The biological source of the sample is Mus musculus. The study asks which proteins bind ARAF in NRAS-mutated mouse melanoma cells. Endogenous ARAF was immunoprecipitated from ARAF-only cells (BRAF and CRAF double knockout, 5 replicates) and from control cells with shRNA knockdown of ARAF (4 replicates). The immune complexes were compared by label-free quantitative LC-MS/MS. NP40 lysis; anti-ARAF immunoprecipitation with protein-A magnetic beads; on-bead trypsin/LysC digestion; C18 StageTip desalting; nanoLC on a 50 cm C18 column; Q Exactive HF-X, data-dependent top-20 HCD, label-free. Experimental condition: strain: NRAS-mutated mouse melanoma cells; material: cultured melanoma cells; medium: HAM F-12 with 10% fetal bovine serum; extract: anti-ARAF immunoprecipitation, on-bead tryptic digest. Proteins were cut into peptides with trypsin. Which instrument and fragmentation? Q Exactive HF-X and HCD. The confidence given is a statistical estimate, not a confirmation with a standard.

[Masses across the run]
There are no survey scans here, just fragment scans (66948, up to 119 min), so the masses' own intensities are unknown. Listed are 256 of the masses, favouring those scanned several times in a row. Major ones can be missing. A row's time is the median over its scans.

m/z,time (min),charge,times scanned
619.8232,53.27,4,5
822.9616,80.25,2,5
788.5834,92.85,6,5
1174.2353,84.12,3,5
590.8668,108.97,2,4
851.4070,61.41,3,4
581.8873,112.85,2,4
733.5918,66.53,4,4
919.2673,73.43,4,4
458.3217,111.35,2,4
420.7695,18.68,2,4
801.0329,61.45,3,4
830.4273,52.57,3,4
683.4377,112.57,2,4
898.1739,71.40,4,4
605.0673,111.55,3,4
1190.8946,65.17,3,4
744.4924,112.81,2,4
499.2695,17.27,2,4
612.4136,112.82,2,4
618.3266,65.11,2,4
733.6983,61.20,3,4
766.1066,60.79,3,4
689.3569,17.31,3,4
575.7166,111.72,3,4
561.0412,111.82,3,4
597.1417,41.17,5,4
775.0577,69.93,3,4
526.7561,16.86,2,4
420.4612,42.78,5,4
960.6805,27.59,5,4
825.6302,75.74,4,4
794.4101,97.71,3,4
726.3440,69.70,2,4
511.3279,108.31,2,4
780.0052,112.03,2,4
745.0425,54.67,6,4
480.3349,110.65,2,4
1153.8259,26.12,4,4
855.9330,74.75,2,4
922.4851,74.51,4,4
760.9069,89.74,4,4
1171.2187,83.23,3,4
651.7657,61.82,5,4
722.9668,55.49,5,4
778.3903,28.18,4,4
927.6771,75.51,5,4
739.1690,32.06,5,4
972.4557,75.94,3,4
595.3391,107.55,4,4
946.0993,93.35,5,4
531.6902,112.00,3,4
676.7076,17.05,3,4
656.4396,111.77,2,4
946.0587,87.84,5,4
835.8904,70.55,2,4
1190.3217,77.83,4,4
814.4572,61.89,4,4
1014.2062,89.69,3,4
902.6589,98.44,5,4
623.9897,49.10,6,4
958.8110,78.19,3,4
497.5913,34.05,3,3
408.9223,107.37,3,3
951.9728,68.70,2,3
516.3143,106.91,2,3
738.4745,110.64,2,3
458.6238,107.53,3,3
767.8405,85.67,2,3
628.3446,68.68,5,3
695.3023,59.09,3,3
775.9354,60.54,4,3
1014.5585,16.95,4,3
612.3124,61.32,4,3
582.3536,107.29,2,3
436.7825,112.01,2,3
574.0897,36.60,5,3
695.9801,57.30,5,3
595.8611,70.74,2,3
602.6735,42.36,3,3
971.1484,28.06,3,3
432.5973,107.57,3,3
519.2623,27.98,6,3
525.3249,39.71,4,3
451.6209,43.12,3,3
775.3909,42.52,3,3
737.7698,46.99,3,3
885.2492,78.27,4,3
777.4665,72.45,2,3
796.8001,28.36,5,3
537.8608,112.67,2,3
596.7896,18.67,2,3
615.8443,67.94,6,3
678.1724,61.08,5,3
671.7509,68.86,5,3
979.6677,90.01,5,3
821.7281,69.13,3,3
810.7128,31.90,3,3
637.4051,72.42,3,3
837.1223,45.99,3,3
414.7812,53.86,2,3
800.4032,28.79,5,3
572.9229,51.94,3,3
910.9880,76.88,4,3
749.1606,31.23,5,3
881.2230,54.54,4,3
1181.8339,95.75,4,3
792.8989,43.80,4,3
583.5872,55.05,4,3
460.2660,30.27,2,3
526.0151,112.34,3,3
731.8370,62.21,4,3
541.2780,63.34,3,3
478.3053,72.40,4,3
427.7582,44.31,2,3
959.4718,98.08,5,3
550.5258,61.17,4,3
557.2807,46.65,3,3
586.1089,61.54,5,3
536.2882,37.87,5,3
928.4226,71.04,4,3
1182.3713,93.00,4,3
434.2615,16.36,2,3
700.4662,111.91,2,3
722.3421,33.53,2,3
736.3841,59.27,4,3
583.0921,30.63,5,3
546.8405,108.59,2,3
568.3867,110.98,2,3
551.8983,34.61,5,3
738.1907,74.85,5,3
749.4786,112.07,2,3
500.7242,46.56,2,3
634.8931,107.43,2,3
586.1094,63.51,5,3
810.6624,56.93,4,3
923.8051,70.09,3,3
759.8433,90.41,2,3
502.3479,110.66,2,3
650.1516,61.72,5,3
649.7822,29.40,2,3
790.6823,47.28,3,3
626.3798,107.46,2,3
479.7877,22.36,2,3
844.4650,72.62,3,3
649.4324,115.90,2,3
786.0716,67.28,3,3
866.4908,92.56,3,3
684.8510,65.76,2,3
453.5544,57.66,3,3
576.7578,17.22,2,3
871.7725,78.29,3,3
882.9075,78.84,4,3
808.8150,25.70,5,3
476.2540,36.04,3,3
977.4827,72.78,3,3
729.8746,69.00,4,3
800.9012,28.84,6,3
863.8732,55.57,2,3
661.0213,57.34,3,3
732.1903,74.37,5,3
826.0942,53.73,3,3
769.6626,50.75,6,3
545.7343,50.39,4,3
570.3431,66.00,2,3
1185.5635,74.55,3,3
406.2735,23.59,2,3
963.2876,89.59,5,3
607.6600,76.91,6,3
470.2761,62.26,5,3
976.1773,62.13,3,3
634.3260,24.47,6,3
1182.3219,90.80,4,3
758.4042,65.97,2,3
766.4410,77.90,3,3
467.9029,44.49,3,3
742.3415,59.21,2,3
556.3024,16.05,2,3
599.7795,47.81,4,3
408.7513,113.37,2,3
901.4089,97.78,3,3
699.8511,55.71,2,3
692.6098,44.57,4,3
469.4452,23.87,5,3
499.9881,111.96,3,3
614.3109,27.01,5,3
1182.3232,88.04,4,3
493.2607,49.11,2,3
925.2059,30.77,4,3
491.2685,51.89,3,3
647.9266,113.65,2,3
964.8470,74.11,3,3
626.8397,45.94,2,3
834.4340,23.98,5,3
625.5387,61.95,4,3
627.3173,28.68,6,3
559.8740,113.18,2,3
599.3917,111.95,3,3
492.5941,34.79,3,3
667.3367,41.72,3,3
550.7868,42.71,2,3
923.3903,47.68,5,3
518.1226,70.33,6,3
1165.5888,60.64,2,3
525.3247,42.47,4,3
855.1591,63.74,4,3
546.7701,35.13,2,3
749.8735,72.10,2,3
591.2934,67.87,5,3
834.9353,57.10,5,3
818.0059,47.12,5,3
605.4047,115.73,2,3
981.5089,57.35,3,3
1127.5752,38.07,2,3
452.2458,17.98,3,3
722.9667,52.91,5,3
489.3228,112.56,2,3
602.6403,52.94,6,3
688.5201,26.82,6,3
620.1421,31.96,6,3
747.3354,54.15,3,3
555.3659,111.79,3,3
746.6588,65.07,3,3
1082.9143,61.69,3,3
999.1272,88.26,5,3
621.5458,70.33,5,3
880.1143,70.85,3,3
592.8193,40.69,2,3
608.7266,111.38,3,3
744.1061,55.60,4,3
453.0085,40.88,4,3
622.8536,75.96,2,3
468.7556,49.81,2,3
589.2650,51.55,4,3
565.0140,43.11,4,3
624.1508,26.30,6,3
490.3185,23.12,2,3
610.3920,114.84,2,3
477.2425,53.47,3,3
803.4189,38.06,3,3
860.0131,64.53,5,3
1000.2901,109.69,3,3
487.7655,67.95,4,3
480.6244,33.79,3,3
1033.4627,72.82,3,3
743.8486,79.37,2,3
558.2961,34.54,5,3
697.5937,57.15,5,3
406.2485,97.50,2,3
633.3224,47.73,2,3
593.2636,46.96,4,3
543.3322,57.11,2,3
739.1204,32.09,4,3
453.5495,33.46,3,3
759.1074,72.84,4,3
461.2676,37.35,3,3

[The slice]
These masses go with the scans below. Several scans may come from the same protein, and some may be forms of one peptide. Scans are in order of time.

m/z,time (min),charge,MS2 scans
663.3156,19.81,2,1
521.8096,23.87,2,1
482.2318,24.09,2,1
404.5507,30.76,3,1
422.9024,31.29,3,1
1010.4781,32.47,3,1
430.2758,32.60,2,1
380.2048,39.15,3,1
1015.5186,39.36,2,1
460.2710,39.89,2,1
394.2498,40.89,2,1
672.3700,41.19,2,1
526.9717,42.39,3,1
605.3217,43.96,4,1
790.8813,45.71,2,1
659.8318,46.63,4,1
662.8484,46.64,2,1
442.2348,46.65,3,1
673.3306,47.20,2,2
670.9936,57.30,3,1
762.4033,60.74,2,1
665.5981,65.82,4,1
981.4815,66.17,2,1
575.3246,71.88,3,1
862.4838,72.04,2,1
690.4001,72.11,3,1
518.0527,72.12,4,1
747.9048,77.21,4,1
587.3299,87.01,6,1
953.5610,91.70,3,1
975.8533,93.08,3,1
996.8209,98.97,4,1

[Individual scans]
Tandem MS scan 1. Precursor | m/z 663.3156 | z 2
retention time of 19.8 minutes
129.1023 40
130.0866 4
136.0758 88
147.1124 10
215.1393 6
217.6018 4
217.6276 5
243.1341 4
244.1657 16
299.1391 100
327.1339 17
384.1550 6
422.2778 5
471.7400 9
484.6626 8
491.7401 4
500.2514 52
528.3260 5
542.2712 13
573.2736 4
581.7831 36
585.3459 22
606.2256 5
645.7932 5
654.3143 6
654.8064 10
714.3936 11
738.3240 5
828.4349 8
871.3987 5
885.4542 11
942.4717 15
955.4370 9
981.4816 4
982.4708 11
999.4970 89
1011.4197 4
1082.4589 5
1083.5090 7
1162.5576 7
Candidates, best first:
  YYGGGNEGGRAPK 0.99
Source protein: Heterogeneous nuclear ribonucleoprotein L (Hnrnpl, Q8R081)
Ions assigned: y1-H2O = 129.1023 | y1-NH3 = 130.0866 | imm Y = 136.0758 | y1 = 147.1124 | y2 = 244.1657 | a2 = 299.1391 | b2 = 327.1339 | b3 = 384.1550 | y10++ = 471.7400 | y11-NH3++ = 491.7401 | y11++ = 500.2514 | y5 = 528.3260 | y12-NH3++ = 573.2736 | y12++ = 581.7831 | y6 = 585.3459 | precursor-H2O++ = 654.3143 | precursor-NH3++ = 654.8064 | y7 = 714.3936 | y8 = 828.4349 | y9 = 885.4542 | y10 = 942.4717 | y11-H2O = 981.4816 | y11-NH3 = 982.4708 | y11 = 999.4970 | b10 = 1011.4197 | b11 = 1082.4589 | y12 = 1162.5576

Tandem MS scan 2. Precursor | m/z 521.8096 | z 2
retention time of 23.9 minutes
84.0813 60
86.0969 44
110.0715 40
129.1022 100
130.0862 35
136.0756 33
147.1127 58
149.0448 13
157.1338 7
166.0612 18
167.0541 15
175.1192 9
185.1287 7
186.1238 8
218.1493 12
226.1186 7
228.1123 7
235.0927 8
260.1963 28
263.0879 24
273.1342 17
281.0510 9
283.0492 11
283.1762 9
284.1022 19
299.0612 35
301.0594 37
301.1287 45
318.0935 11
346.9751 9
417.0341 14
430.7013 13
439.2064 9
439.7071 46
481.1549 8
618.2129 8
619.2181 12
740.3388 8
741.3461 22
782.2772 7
Candidates, best first:
  LARGSLVGGGR 0.60
Source protein: Constitutive coactivator of PPAR-gamma-like protein 1 (FAM120A, Q6A0A9), if the peptide is right
Ions assigned: imm L/I = 86.0969 | a2 = 157.1338 | y1 = 175.1192 | b2 = 185.1287

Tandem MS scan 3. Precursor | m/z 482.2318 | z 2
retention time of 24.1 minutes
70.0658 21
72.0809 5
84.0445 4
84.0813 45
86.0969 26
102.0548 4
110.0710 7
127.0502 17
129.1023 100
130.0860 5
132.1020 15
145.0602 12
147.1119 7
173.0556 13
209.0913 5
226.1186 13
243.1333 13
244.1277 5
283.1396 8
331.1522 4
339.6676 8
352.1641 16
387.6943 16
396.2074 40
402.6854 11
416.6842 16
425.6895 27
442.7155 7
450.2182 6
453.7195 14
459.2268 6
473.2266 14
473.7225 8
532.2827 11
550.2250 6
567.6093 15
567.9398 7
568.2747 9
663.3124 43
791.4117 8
Candidates, best first:
  GDKMRDEL 0.99
Source protein: Serpin H1 (Serpinh1, P19324)
Ions assigned: imm E-H2O = 84.0445 | imm K-NH3 = 84.0813 | imm L/I = 86.0969 | imm E = 102.0548 | y1 = 132.1020 | a2 = 145.0602 | b2 = 173.0556 | y2-H2O = 243.1333 | internal-DK = 244.1277 | b3-H2O = 283.1396 | b6++ = 352.1641 | y6-NH3++ = 387.6943 | y6++ = 396.2074 | b7++ = 416.6842 | y7++ = 453.7195 | precursor-H2O++ = 473.2266 | precursor-NH3++ = 473.7225 | y5 = 663.3124 | y6 = 791.4117

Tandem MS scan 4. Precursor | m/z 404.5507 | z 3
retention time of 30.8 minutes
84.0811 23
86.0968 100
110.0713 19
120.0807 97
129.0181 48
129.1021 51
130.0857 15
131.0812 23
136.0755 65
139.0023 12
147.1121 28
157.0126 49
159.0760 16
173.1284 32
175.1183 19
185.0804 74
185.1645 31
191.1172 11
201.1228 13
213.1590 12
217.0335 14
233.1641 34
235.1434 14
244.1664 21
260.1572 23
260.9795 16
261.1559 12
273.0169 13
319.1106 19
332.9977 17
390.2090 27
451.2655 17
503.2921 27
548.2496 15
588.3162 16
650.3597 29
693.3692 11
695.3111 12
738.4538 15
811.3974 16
Candidates, best first:
  LSSLNLDNHAK 0.55
Source protein: Small ribosomal subunit protein mS35 (Mrps35, Q8BJZ4), if the peptide is right
Ions assigned: imm K-NH3 = 84.0811 | imm L/I = 86.0968 | imm H = 110.0713 | y1-H2O = 129.1021 | y1-NH3 = 130.0857 | y1 = 147.1121 | a2 = 173.1284 | b2 = 201.1228 | a3 = 260.1572 | y7 = 811.3974

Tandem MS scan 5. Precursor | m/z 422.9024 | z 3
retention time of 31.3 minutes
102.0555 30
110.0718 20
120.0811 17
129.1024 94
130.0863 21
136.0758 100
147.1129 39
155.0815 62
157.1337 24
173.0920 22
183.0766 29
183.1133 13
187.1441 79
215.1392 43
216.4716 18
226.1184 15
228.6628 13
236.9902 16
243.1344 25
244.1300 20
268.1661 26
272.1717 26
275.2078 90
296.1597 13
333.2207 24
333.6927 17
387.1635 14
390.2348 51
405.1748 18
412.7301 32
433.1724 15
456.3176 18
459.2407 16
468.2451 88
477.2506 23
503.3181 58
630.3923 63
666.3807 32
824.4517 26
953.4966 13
Candidates, best first: no peptide assigned
Several fragments fit a peptide of similar m/z: EAIEGTYIDKK, charge 3, m/z 422.89; its peaks: y1 = 147.1129 | y2 = 275.2078 | y3 = 390.2348 | y4 = 503.3181 | y5 = 666.3807 | y7 = 824.4517 | y8 = 953.4966

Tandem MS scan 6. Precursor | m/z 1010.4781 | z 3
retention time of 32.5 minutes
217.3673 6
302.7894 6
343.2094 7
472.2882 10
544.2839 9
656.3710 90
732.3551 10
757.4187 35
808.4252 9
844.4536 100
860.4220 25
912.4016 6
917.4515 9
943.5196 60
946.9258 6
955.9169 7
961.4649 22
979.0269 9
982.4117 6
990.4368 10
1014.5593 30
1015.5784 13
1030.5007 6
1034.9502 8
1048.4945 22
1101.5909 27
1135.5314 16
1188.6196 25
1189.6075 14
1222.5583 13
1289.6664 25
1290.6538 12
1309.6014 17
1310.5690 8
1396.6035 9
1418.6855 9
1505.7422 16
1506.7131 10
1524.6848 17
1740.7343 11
Candidates, best first:
  RSVSNSTQTSSSSSQSETSSAVSTPSPVTR 0.99
Source protein: Rho GTPase-activating protein 7 (Dlc1, Q9R0Z9)
Ions assigned: b3 = 343.2094 | y4 = 472.2882 | b5 = 544.2839 | y6 = 656.3710 | b7 = 732.3551 | y7 = 757.4187 | y8 = 844.4536 | b8 = 860.4220 | b18-H2O++ = 912.4016 | y9 = 943.5196 | b19-H2O++ = 955.9169 | b9 = 961.4649 | y10 = 1014.5593 | b10-H2O = 1030.5007 | b21-H2O++ = 1034.9502 | b10 = 1048.4945 | y11 = 1101.5909 | b11 = 1135.5314 | y12 = 1188.6196 | b12 = 1222.5583 | y13 = 1289.6664 | b13 = 1309.6014 | b14 = 1396.6035 | y14 = 1418.6855 | y15 = 1505.7422 | b15 = 1524.6848 | b17 = 1740.7343

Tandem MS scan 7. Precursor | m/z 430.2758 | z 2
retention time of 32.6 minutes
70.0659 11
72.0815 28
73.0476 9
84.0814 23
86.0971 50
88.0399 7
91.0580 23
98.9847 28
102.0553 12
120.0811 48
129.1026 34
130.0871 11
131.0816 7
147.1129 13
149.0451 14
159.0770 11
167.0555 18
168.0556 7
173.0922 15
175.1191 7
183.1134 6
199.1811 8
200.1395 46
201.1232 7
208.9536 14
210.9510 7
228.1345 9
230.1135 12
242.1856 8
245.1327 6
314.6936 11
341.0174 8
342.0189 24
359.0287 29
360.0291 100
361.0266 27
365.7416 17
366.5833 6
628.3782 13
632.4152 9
Candidates, best first:
  NIMLLKK 0.80
Source protein: Cold shock domain-containing protein E1 (Csde1, Q91W50), if the peptide is right
Ions assigned: imm K-NH3 = 84.0814 | imm L/I = 86.0971 | y1-H2O = 129.1026 | y1-NH3 = 130.0871 | y1 = 147.1129 | a2 = 200.1395 | b2 = 228.1345 | y5 = 632.4152

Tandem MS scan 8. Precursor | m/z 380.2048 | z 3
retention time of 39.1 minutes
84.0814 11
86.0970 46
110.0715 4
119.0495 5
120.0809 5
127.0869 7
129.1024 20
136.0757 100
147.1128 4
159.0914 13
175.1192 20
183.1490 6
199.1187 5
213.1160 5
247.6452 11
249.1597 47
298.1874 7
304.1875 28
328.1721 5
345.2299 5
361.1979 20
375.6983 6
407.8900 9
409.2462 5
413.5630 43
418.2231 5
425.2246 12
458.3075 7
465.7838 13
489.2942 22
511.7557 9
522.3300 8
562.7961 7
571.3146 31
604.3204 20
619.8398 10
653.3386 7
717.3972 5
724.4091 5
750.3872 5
Candidates, best first:
  VWEEHLVAR 0.99
Source protein: Serine/threonine-protein kinase Nek1 (Nek1, P51954)
Ions assigned: imm L/I = 86.0970 | imm H = 110.0715 | imm W = 159.0914 | y1 = 175.1192 | y5++ = 298.1874 | y7-H2O++ = 418.2231 | y4 = 458.3075 | y8-NH3++ = 511.7557 | y6 = 724.4091

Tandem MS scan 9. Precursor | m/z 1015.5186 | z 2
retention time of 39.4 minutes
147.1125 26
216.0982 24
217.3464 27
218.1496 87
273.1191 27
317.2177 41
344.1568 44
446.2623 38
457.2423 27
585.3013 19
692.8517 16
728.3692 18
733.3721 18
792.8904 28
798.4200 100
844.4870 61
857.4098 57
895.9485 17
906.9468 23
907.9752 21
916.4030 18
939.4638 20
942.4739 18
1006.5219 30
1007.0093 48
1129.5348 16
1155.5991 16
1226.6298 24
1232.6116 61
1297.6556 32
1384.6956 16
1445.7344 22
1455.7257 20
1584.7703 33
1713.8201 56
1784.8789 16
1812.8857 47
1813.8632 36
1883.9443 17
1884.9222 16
Candidates, best first:
  SQGAIQGRPPYAASAEEVAK 0.99
Source protein: Constitutive coactivator of PPAR-gamma-like protein 1 (FAM120A, Q6A0A9)
Ions assigned: y1 = 147.1125 | b2 = 216.0982 | y2 = 218.1496 | b3 = 273.1191 | y3 = 317.2177 | b4 = 344.1568 | y4 = 446.2623 | b5 = 457.2423 | b6 = 585.3013 | b14++ = 692.8517 | b15++ = 728.3692 | y7 = 733.3721 | b16++ = 792.8904 | b8 = 798.4200 | b17++ = 857.4098 | b18++ = 906.9468 | y18++ = 907.9752 | b19++ = 942.4739 | precursor-H2O++ = 1006.5219 | precursor-NH3++ = 1007.0093 | b11 = 1155.5991 | b12 = 1226.6298 | y12 = 1232.6116 | b13 = 1297.6556 | b14 = 1384.6956 | y14 = 1445.7344 | b15 = 1455.7257 | b16 = 1584.7703 | b17 = 1713.8201 | b18 = 1812.8857 | b19 = 1883.9443

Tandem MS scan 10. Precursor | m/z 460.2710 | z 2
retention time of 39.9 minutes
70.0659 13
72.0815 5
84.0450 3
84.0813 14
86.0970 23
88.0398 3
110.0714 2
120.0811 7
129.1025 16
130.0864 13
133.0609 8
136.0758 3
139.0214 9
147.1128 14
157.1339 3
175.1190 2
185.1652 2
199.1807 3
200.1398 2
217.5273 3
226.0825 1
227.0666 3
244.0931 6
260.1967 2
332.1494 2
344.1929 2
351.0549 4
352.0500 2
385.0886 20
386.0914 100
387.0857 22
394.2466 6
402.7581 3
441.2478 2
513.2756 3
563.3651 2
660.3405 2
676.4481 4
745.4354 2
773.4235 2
Candidates, best first:
  DQIRFLK 0.99
Source protein: Serine/threonine-protein kinase Nek1 (Nek1, P51954)
Ions assigned: imm Q-NH3 = 84.0450 | imm K-NH3 = 84.0813 | imm L/I = 86.0970 | a1 = 88.0398 | imm F = 120.0811 | y1-H2O = 129.1025 | y1-NH3 = 130.0864 | y1 = 147.1128 | b2-H2O = 226.0825 | b2-NH3 = 227.0666 | b2 = 244.0931 | y2 = 260.1967 | y6-NH3++ = 394.2466 | y6++ = 402.7581 | b4 = 513.2756 | y4 = 563.3651 | b5 = 660.3405 | y5 = 676.4481 | a6 = 745.4354 | b6 = 773.4235

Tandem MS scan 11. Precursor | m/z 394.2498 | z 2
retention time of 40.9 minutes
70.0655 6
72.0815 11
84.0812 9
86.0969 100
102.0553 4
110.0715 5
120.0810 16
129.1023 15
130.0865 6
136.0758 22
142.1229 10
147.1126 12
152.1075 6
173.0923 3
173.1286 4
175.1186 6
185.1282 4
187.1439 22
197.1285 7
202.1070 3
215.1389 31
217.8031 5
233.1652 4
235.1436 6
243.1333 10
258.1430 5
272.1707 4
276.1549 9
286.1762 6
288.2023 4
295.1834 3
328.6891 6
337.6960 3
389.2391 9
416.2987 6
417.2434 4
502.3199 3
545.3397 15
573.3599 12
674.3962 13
Candidates, best first:
  LTALLEK 0.99
Source protein: Rho GTPase-activating protein 7 (Dlc1, Q9R0Z9)
Ions assigned: imm K-NH3 = 84.0812 | imm L/I = 86.0969 | imm E = 102.0553 | y1-H2O = 129.1023 | y1-NH3 = 130.0865 | y1 = 147.1126 | internal-TA = 173.0923 | internal-AL = 185.1282 | a2 = 187.1439 | b2-H2O = 197.1285 | b2 = 215.1389 | internal-LE = 243.1333 | y2-H2O = 258.1430 | y2 = 276.1549 | b3 = 286.1762 | y3 = 389.2391 | y4 = 502.3199 | y5 = 573.3599

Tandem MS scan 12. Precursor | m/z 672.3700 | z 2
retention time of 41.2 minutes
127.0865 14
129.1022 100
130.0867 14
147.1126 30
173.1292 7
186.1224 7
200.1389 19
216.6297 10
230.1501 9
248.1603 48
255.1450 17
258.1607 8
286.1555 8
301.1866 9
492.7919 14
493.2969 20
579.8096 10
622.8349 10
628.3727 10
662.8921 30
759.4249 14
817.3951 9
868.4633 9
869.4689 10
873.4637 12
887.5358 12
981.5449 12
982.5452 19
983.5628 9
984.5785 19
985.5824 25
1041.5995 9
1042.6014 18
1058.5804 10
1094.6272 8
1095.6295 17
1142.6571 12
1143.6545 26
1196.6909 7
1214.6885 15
Candidates, best first:
  VWGKNPTDSVLK 0.90
Source protein: Serine/threonine-protein kinase Nek1 (Nek1, P51954)
Ions assigned: y1-H2O = 129.1022 | y1-NH3 = 130.0867 | y1 = 147.1126 | a2 = 258.1607 | b2 = 286.1555 | y11++ = 622.8349 | y7 = 759.4249 | y8 = 873.4637 | y9-H2O = 983.5628 | y10 = 1058.5804

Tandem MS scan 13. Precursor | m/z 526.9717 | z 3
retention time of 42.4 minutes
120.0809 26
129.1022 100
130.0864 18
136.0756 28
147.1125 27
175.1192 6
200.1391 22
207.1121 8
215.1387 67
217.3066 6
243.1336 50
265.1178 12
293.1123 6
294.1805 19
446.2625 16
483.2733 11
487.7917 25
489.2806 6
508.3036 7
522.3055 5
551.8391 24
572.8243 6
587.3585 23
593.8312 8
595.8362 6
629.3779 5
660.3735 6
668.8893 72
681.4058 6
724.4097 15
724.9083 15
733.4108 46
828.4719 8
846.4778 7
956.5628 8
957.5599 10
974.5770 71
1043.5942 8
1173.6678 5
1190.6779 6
Candidates, best first:
  IEYAKPTRLNVFK 0.99
Source protein: Heterogeneous nuclear ribonucleoprotein L (Hnrnpl, Q8R081)
Ions assigned: imm F = 120.0809 | y1-H2O = 129.1022 | y1-NH3 = 130.0864 | imm Y = 136.0756 | y1 = 147.1125 | internal-AK = 200.1391 | a2 = 215.1387 | b2 = 243.1336 | internal-EY-CO = 265.1178 | internal-EY = 293.1123 | y2 = 294.1805 | y11+++ = 446.2625 | y8++ = 487.7917 | y4-H2O = 489.2806 | y9++ = 551.8391 | y10++ = 587.3585 | b10++ = 593.8312 | y11-NH3++ = 660.3735 | y11++ = 668.8893 | internal-PTRLNV = 681.4058 | y12-H2O++ = 724.4097 | y12-H2O++ iso1 = 724.9083 | y12++ = 733.4108 | y8-H2O = 956.5628 | y8 = 974.5770

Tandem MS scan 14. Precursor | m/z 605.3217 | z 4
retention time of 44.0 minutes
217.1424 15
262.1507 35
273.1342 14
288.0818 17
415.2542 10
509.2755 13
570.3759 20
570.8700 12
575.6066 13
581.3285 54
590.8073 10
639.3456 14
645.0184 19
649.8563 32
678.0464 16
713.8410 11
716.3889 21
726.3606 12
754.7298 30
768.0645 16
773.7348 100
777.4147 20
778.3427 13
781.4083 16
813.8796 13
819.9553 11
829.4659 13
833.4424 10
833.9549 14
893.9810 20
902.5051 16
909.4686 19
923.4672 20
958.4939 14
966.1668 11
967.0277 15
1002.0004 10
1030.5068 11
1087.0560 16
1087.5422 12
Candidates, best first:
  VGDDVEFEVSSDRRTGKPIAIK 0.90
Source protein: Cold shock domain-containing protein E1 (Csde1, Q91W50)
Ions assigned: internal-GDD = 288.0818 | y10++ = 570.3759 | y17+++ = 645.0184 | y18+++ = 678.0464 | y19+++ = 716.3889 | y20+++ = 754.7298 | y21+++ = 773.7348 | y15-H2O++ = 819.9553 | y16-NH3++ = 893.9810 | y16++ = 902.5051 | y17++ = 967.0277

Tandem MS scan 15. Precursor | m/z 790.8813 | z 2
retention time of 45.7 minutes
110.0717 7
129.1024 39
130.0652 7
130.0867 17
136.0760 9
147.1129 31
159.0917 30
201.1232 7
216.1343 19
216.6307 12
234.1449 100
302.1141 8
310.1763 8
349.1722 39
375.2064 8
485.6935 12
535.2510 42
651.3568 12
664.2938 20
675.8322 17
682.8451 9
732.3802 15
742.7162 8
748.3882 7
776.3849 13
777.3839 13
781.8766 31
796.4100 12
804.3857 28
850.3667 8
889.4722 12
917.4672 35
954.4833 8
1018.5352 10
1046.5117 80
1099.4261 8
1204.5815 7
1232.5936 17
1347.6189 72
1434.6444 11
Candidates, best first:
  SERSSSGLLEWDSK 0.99
Source protein: Heterogeneous nuclear ribonucleoprotein L (Hnrnpl, Q8R081)
Ions assigned: y1-H2O = 129.1024 | y1-NH3 = 130.0867 | y1 = 147.1129 | imm W = 159.0917 | y2-H2O = 216.1343 | y2 = 234.1449 | internal-WD = 302.1141 | y3 = 349.1722 | y4 = 535.2510 | y5 = 664.2938 | y12++ = 682.8451 | a8 = 776.3849 | y6 = 777.3839 | precursor-H2O++ = 781.8766 | b8 = 804.3857 | a9 = 889.4722 | b9 = 917.4672 | b10 = 1046.5117 | b11 = 1232.5936 | b12 = 1347.6189 | b13 = 1434.6444

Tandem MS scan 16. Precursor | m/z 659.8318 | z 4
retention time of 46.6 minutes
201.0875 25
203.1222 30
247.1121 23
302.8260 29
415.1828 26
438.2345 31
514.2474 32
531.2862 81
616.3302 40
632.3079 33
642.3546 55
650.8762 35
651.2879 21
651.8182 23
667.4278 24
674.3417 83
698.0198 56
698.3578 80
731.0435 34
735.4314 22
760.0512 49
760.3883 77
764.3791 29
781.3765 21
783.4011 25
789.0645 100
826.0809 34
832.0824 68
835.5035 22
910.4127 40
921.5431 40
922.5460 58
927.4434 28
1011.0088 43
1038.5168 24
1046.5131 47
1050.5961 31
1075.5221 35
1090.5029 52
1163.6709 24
Candidates, best first:
  AAESSVAPSREELLGTKEVEDYQK 0.90
Source protein: Small ribosomal subunit protein mS35 (Mrps35, Q8BJZ4)
Ions assigned: y3 = 438.2345 | y17+++ = 674.3417 | y18+++ = 698.0198 | y18+++ iso1 = 698.3578 | y19+++ = 731.0435 | y20+++ = 760.0512 | y20+++ iso1 = 760.3883 | y6 = 781.3765 | y21+++ = 789.0645 | y22+++ = 832.0824 | y7 = 910.4127 | y17++ = 1011.0088 | y8 = 1038.5168 | y18++ = 1046.5131

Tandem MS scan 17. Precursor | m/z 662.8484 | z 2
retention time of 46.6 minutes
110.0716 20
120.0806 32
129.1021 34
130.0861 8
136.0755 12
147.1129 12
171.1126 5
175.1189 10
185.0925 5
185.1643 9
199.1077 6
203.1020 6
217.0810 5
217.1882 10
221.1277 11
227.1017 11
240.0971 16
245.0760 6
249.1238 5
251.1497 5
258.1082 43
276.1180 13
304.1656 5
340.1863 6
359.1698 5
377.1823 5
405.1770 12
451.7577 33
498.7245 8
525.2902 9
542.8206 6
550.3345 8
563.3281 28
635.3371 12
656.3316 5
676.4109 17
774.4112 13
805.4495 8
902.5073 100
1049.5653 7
Candidates, best first:
  SSTFPELPYRK 0.99
Source protein: Phenylalanine--tRNA ligase beta subunit (Farsb, Q9WUA2)
Ions assigned: imm F = 120.0806 | y1-H2O = 129.1021 | y1-NH3 = 130.0861 | imm Y = 136.0755 | y1 = 147.1129 | internal-PE-CO = 199.1077 | internal-TF-CO = 221.1277 | internal-PE = 227.1017 | internal-TF = 249.1238 | b3-H2O = 258.1082 | b3 = 276.1180 | internal-PEL = 340.1863 | b4-H2O = 405.1770 | y7++ = 451.7577 | y8++ = 525.2902 | y4 = 563.3281 | y5 = 676.4109 | y6 = 805.4495 | y7 = 902.5073 | y8 = 1049.5653

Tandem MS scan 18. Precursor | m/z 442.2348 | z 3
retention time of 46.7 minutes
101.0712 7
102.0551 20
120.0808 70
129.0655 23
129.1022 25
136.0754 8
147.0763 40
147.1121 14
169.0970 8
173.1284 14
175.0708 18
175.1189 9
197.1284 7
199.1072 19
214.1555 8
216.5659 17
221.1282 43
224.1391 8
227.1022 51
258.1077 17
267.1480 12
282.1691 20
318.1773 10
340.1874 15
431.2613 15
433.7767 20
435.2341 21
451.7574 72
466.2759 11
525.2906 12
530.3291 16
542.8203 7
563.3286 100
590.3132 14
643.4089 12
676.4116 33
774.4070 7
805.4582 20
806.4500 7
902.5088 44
Same neutral mass as scan 17, in a different charge state and at about the same time. Recurring here: scan 17's y1, y4, y5, y6, y7, y7++ and y8++.
Candidates, best first:
  SSTFPELPYRK 0.99
Source protein: Phenylalanine--tRNA ligase beta subunit (Farsb, Q9WUA2)
Ions assigned: imm E = 102.0551 | imm F = 120.0808 | y1-H2O = 129.1022 | imm Y = 136.0754 | a2 = 147.0763 | y1 = 147.1121 | b2 = 175.0708 | internal-PE-CO = 199.1072 | internal-PE = 227.1022 | b3-H2O = 258.1077 | y4++ = 282.1691 | internal-PEL = 340.1874 | y7++ = 451.7574 | y3 = 466.2759 | y8++ = 525.2906 | y4 = 563.3286 | y5 = 676.4116 | y6 = 805.4582 | y7 = 902.5088

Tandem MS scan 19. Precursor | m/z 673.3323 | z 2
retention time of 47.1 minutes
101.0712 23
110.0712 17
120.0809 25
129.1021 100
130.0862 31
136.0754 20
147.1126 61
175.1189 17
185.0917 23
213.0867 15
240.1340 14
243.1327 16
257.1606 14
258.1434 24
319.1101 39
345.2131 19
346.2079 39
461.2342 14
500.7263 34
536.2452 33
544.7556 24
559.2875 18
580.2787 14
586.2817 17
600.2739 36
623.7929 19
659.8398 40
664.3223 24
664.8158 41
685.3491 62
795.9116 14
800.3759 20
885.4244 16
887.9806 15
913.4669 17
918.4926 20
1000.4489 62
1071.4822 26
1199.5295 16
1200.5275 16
Candidates, best first: none found

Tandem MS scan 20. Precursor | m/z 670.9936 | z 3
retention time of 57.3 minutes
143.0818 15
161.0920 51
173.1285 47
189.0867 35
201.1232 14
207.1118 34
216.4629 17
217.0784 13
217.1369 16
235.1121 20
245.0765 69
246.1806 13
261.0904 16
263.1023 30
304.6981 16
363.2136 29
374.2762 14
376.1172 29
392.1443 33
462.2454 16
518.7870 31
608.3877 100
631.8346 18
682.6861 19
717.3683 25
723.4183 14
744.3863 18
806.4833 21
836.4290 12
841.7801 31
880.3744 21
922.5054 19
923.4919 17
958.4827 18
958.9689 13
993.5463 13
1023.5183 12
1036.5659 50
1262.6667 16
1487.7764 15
Candidates, best first: unassigned

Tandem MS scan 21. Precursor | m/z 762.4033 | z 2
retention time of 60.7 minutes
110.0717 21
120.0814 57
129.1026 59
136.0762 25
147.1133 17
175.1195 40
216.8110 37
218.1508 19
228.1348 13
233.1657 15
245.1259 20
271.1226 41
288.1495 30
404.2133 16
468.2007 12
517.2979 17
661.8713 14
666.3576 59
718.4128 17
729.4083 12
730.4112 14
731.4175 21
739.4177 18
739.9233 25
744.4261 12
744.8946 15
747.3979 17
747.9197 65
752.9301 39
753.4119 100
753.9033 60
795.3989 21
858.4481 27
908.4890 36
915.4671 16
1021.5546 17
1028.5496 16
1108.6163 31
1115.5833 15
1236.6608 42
Candidates, best first:
  MRQSILEGLSFSR 0.99
Source protein: Constitutive coactivator of PPAR-gamma-like protein 1 (FAM120A, Q6A0A9)
Ions assigned: imm F = 120.0814 | y1 = 175.1195 | y2-NH3 = 245.1259 | b2-NH3 = 271.1226 | b2 = 288.1495 | y6 = 666.3576 | b6 = 729.4083 | precursor-H2O++ = 753.4119 | precursor-NH3++ = 753.9033 | y7 = 795.3989 | b7 = 858.4481 | y8 = 908.4890 | b8 = 915.4671 | y9 = 1021.5546 | b9 = 1028.5496 | y10 = 1108.6163 | b10 = 1115.5833 | y11 = 1236.6608

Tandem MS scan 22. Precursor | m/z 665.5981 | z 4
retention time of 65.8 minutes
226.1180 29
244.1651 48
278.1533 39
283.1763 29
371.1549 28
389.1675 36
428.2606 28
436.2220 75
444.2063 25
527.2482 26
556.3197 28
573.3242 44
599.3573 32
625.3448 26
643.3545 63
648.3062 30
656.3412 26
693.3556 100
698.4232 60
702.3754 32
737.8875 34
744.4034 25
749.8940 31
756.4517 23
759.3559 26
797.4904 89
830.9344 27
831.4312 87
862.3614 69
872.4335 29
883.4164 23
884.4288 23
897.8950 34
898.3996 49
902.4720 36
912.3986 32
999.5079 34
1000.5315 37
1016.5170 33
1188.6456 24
Candidates, best first:
  RSALQSINEWASQTTDGKLPEVTK 0.90
Source protein: Serpin H1 (Serpinh1, P19324)
Ions assigned: b4 = 428.2606 | internal-SINE = 444.2063 | b5 = 556.3197 | y5 = 573.3242 | b6-H2O = 625.3448 | b6 = 643.3545 | y13-H2O++ = 693.3556 | y13++ = 702.3754 | y14++ = 737.8875 | y7-NH3 = 797.4904 | y15++ = 830.9344 | b9 = 999.5079 | y11 = 1188.6456

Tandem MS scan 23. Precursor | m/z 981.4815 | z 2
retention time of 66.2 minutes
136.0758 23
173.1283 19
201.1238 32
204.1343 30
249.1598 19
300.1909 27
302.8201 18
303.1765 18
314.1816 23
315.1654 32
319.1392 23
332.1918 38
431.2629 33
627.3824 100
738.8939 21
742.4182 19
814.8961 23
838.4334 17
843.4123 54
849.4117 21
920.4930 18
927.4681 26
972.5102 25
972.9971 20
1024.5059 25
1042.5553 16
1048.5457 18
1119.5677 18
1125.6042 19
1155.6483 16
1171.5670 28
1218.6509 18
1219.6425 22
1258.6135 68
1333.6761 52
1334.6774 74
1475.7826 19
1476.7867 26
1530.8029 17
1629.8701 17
Candidates, best first:
  LYGPSSVSFADDFVRSSK 0.90
Source protein: Serpin H1 (Serpinh1, P19324)
Ions assigned: imm Y = 136.0758 | a2 = 249.1598 | y15++ = 814.8961 | y7 = 838.4334 | y16++ = 843.4123 | y9 = 1024.5059 | y10 = 1171.5670 | y11 = 1258.6135

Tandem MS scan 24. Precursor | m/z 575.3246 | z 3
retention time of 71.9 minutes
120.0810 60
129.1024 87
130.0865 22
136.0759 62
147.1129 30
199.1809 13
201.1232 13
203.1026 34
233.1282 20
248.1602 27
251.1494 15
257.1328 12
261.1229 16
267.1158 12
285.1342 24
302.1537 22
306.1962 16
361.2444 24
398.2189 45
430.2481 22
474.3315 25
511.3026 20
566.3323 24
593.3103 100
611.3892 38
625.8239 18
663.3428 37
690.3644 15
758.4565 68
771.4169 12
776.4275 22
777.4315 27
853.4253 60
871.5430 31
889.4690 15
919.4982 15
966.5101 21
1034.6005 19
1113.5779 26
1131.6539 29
Candidates, best first:
  KGLMYPYIFHILTK 0.99
Source protein: Constitutive coactivator of PPAR-gamma-like protein 1 (FAM120A, Q6A0A9)
Ions assigned: imm F = 120.0810 | y1-H2O = 129.1024 | y1-NH3 = 130.0865 | imm Y = 136.0759 | y1 = 147.1129 | internal-YP-CO = 233.1282 | y2 = 248.1602 | internal-HI = 251.1494 | internal-YP = 261.1229 | internal-FH = 285.1342 | internal-GLM = 302.1537 | y5++ = 306.1962 | y3 = 361.2444 | internal-IFH = 398.2189 | b4 = 430.2481 | y4 = 474.3315 | internal-IFHI = 511.3026 | y9++ = 566.3323 | b5 = 593.3103 | y5 = 611.3892 | b10++ = 625.8239 | b6 = 690.3644 | y6 = 758.4565 | internal-PYIFHI = 771.4169 | b7 = 853.4253 | y7 = 871.5430 | b8 = 966.5101 | y8 = 1034.6005 | b9 = 1113.5779 | y9 = 1131.6539

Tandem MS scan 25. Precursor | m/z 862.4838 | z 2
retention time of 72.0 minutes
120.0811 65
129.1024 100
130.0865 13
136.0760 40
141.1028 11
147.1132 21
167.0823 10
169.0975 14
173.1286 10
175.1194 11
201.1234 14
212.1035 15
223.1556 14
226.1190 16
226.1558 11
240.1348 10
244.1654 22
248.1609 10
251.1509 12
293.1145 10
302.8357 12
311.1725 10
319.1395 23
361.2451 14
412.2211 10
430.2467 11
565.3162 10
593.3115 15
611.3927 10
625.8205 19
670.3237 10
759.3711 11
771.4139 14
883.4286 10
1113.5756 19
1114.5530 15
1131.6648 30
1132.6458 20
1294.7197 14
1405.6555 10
Same neutral mass as scan 24, at another charge and at about the same time. Recurring here: that scan's b5, b9, b10++, y1, y2, y3, y5 and y9.
Candidates, best first:
  KGLMYPYIFHILTK 0.99
Source protein: Constitutive coactivator of PPAR-gamma-like protein 1 (FAM120A, Q6A0A9)
Ions assigned: imm F = 120.0811 | y1-H2O = 129.1024 | y1-NH3 = 130.0865 | imm Y = 136.0760 | y1 = 147.1132 | b2-NH3 = 169.0975 | internal-HI-CO = 223.1556 | y2 = 248.1609 | internal-HI = 251.1509 | y3 = 361.2451 | b4 = 430.2467 | a5 = 565.3162 | b5 = 593.3115 | y5 = 611.3927 | b10++ = 625.8205 | internal-PYIFHI = 771.4139 | b9 = 1113.5756 | y9 = 1131.6648 | y10 = 1294.7197

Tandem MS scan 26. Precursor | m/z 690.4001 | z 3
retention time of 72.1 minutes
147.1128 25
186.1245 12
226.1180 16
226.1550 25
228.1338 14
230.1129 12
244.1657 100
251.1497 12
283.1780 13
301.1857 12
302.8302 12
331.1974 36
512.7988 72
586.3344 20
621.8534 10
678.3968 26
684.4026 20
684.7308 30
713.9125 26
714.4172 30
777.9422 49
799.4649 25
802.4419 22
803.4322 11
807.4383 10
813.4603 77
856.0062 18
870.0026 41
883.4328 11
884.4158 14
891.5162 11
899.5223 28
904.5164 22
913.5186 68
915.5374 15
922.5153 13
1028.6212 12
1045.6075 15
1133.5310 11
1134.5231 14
Candidates, best first:
  ILRRQELDAFLAQALSPK 0.98
Source protein: Constitutive coactivator of PPAR-gamma-like protein 1 (FAM120A, Q6A0A9)
Ions assigned: y1 = 147.1128 | y2-H2O = 226.1550 | y2 = 244.1657 | y3 = 331.1974 | b8++ = 512.7988 | b10++ = 621.8534 | b11++ = 678.3968 | precursor-H2O+++ = 684.4026 | precursor-NH3+++ = 684.7308 | b12++ = 713.9125 | y7 = 714.4172 | b13++ = 777.9422 | b14++ = 813.4603 | b15++ = 870.0026 | b16-H2O++ = 904.5164 | b16++ = 913.5186 | y10 = 1045.6075

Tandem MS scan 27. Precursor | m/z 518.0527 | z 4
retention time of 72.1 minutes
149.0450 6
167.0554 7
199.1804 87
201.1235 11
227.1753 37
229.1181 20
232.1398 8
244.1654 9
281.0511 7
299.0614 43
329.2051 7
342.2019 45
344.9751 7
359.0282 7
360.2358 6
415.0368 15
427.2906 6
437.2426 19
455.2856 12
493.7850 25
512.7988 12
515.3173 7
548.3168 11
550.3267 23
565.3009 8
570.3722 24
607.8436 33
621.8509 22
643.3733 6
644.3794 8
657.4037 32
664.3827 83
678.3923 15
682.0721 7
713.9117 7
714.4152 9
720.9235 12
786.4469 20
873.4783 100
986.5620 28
Same neutral mass as scan 26, at another charge and at about the same time. The peaks in common include that scan's b8++, b10++, b11++, b12++, y2 and y7.
Candidates, best first:
  ILRRQELDAFLAQALSPK 0.99
Source protein: Constitutive coactivator of PPAR-gamma-like protein 1 (FAM120A, Q6A0A9)
Ions assigned: a2 = 199.1804 | b2 = 227.1753 | y2 = 244.1654 | b8+++ = 342.2019 | b7++ = 455.2856 | b8++ = 512.7988 | y5 = 515.3173 | b9++ = 548.3168 | b10++ = 621.8509 | y6 = 643.3733 | b11++ = 678.3923 | b12++ = 713.9117 | y7 = 714.4152
Apparently also in the isolation window: IILDLISESPIKGR, charge 3, m/z 518.65; its peaks: y2 = 232.1398 | y3 = 360.2358 | y5 = 570.3722 | y6 = 657.4037 | y7 = 786.4469 | y8 = 873.4783 | y9 = 986.5620

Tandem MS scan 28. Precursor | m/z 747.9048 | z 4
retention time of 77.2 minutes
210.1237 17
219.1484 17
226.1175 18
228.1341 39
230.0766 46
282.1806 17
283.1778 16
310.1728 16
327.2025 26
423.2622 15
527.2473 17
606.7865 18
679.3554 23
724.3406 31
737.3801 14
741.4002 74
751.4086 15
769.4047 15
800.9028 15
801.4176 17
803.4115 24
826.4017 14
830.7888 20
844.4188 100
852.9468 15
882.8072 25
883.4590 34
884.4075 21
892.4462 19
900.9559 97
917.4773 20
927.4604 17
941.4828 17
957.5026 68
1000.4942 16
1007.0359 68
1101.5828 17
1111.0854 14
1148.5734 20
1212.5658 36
Candidates, best first:
  DNIGVAVVLEVHKELFGTGMKPIHAADK 0.60
Source protein: CCR4-NOT transcription complex subunit 6-like (Cnot6l, Q8VEG6), if the peptide is right
Ions assigned: b2 = 230.0766 | y7 = 751.4086 | y23+++ = 830.7888 | y20++ = 1111.0854

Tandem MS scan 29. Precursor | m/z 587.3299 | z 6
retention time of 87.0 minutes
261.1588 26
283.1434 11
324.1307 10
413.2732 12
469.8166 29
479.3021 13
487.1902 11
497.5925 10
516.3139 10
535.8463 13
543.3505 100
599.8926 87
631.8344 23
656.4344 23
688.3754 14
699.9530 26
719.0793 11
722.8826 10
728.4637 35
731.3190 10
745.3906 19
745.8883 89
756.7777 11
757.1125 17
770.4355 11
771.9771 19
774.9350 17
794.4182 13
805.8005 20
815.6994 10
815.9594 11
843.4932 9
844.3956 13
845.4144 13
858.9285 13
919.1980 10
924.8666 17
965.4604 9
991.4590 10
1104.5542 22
Candidates, best first:
  LFYADHPFIFLVRDNQSGSLLFIGRLVRPK 0.99
Source protein: Serpin H1 (Serpinh1, P19324)
Ions assigned: b2 = 261.1588 | internal-ADH = 324.1307 | y7++ = 413.2732 | y8++ = 469.8166 | internal-YADH = 487.1902 | y9++ = 543.3505 | y10++ = 599.8926 | y11++ = 656.4344 | y12++ = 699.9530 | y19+++ = 719.0793 | y13++ = 728.4637 | y20+++ = 756.7777 | y20+++ iso1 = 757.1125 | y14++ = 771.9771 | y21+++ = 805.8005 | y22+++ = 843.4932 | b7 = 844.3956 | y24+++ = 924.8666 | b8 = 991.4590 | b9 = 1104.5542

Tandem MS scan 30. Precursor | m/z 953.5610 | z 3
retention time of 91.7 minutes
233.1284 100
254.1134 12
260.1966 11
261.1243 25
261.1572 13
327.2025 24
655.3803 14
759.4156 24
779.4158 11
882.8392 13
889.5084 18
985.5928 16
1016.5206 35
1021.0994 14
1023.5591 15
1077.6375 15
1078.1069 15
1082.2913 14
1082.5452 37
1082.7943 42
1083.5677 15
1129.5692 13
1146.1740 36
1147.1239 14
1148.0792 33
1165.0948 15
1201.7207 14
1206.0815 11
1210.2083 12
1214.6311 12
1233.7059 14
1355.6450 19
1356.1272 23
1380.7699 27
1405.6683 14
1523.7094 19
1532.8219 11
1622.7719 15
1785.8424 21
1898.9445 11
Candidates, best first:
  LVNLQHLDLLNNRLVTLPVSFAQLK 0.90
Source protein: Leucine-rich repeat-containing protein 59 (Lrrc59, Q922Q8)
Ions assigned: y2 = 260.1966 | b3 = 327.2025 | y23+++ = 882.8392 | y8 = 889.5084 | b17++ = 985.5928 | y18++ = 1021.0994 | y19++ = 1077.6375 | y20++ = 1146.1740 | y21++ = 1210.2083

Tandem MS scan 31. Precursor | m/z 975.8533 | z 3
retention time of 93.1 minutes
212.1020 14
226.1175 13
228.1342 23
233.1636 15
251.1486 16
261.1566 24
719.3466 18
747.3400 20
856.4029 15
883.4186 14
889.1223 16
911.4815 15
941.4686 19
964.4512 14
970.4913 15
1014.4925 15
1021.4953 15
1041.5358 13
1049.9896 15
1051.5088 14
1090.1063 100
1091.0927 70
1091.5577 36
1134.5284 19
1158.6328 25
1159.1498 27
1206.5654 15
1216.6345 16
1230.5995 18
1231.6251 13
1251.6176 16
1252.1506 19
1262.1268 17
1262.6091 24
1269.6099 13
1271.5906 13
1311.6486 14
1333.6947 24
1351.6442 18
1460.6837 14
Candidates, best first:
  LFYADHPFIFLVRDNQSGSLLFIGR 0.60
Source protein: Serpin H1 (Serpinh1, P19324), if the peptide is right
Ions assigned: a2 = 233.1636 | b2 = 261.1566 | a6 = 719.3466 | b6 = 747.3400 | y19++ = 1090.1063 | y20++ = 1158.6328 | b10 = 1251.6176

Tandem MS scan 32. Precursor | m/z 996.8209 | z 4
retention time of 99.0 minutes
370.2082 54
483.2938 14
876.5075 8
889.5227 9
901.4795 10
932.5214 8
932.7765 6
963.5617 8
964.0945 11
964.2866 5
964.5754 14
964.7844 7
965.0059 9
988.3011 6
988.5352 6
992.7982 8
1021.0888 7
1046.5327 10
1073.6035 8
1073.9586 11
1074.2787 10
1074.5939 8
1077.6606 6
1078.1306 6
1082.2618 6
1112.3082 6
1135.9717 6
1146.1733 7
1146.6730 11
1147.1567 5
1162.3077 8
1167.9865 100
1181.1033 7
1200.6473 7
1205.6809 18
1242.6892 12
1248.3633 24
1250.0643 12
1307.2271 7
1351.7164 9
Against scan 30, the neutral mass is about 1125.59 Da heavier. Recurring here: scan 30's y8, y18++ and y20++.
Candidates, best first:
  LQQLPADFGRLVNLQHLDLLNNRLVTLPVSFAQLK 0.60
Source protein: Leucine-rich repeat-containing protein 59 (Lrrc59, Q922Q8), if the peptide is right
Ions assigned: b3 = 370.2082 | b4 = 483.2938 | y8 = 889.5227 | y17++ = 963.5617 | y18++ = 1021.0888 | y28+++ = 1073.6035 | y20++ = 1146.1733 | y20++ iso1 = 1146.6730 | y31+++ = 1167.9865 | y32+++ = 1205.6809 | y33+++ = 1248.3633

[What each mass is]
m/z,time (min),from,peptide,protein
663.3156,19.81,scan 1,YYGGGNEGGRAPK,Hnrnpl
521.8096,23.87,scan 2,LARGSLVGGGR (uncertain),"FAM120A, if the peptide is right"
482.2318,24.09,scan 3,GDKMRDEL,Serpinh1
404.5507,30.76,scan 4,LSSLNLDNHAK (uncertain),"Mrps35, if the peptide is right"
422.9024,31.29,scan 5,no label,-
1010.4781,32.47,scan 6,RSVSNSTQTSSSSSQSETSSAVSTPSPVTR,Dlc1
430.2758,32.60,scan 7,NIMLLKK (uncertain),"Csde1, if the peptide is right"
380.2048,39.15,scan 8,VWEEHLVAR,Nek1
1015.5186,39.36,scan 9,SQGAIQGRPPYAASAEEVAK,FAM120A
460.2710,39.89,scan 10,DQIRFLK,Nek1
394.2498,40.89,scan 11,LTALLEK,Dlc1
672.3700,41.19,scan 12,VWGKNPTDSVLK,Nek1
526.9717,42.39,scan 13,IEYAKPTRLNVFK,Hnrnpl
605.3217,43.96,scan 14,VGDDVEFEVSSDRRTGKPIAIK,Csde1
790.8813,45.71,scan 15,SERSSSGLLEWDSK,Hnrnpl
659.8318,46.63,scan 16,AAESSVAPSREELLGTKEVEDYQK,Mrps35
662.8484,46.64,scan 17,SSTFPELPYRK,Farsb
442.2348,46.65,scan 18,SSTFPELPYRK,Farsb
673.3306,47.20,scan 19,no label,-
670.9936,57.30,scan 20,no label,-
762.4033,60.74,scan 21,MRQSILEGLSFSR,FAM120A
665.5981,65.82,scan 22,RSALQSINEWASQTTDGKLPEVTK,Serpinh1
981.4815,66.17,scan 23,LYGPSSVSFADDFVRSSK,Serpinh1
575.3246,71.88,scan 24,KGLMYPYIFHILTK,FAM120A
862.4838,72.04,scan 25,KGLMYPYIFHILTK,FAM120A
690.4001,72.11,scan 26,ILRRQELDAFLAQALSPK,FAM120A
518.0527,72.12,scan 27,ILRRQELDAFLAQALSPK,FAM120A
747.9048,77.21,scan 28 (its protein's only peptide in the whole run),DNIGVAVVLEVHKELFGTGMKPIHAADK (uncertain),"Cnot6l, if the peptide is right (rests on one peptide)"
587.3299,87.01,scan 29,LFYADHPFIFLVRDNQSGSLLFIGRLVRPK,Serpinh1
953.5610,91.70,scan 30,LVNLQHLDLLNNRLVTLPVSFAQLK,Lrrc59
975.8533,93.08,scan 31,LFYADHPFIFLVRDNQSGSLLFIGR (uncertain),"Serpinh1, if the peptide is right"
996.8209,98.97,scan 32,LQQLPADFGRLVNLQHLDLLNNRLVTLPVSFAQLK (uncertain),"Lrrc59, if the peptide is right"

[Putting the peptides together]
- Scans 1, 13 and 15: 3 peptides of Heterogeneous nuclear ribonucleoprotein L (Hnrnpl, Q8R081). These scans cover residues 47-59, 262-274 and 536-549 of its 586 residues.
- Scans 3, 22, 23 and 29: 4 peptides of Serpin H1 (Serpinh1, P19324). These scans cover residues 133-150, 166-189 and 380-417 of its 417 residues. Scan 31 may belong here too.
- Scans 6 and 11: 2 peptides of Rho GTPase-activating protein 7 (Dlc1, Q9R0Z9). These scans cover residues 297-326 and 603-609 of its 1092 residues.
- Scans 8, 10 and 12: 3 peptides of Serine/threonine-protein kinase Nek1 (Nek1, P51954). These scans cover residues 379-385, 592-600 and 754-765 of its 1203 residues.
- Scans 9, 21, 24, 25, 26 and 27: 4 peptides of Constitutive coactivator of PPAR-gamma-like protein 1 (FAM120A, Q6A0A9). These scans cover residues 563-576, 728-745, 836-848 and 1008-1027 of its 1112 residues. Scan 2 may belong here too.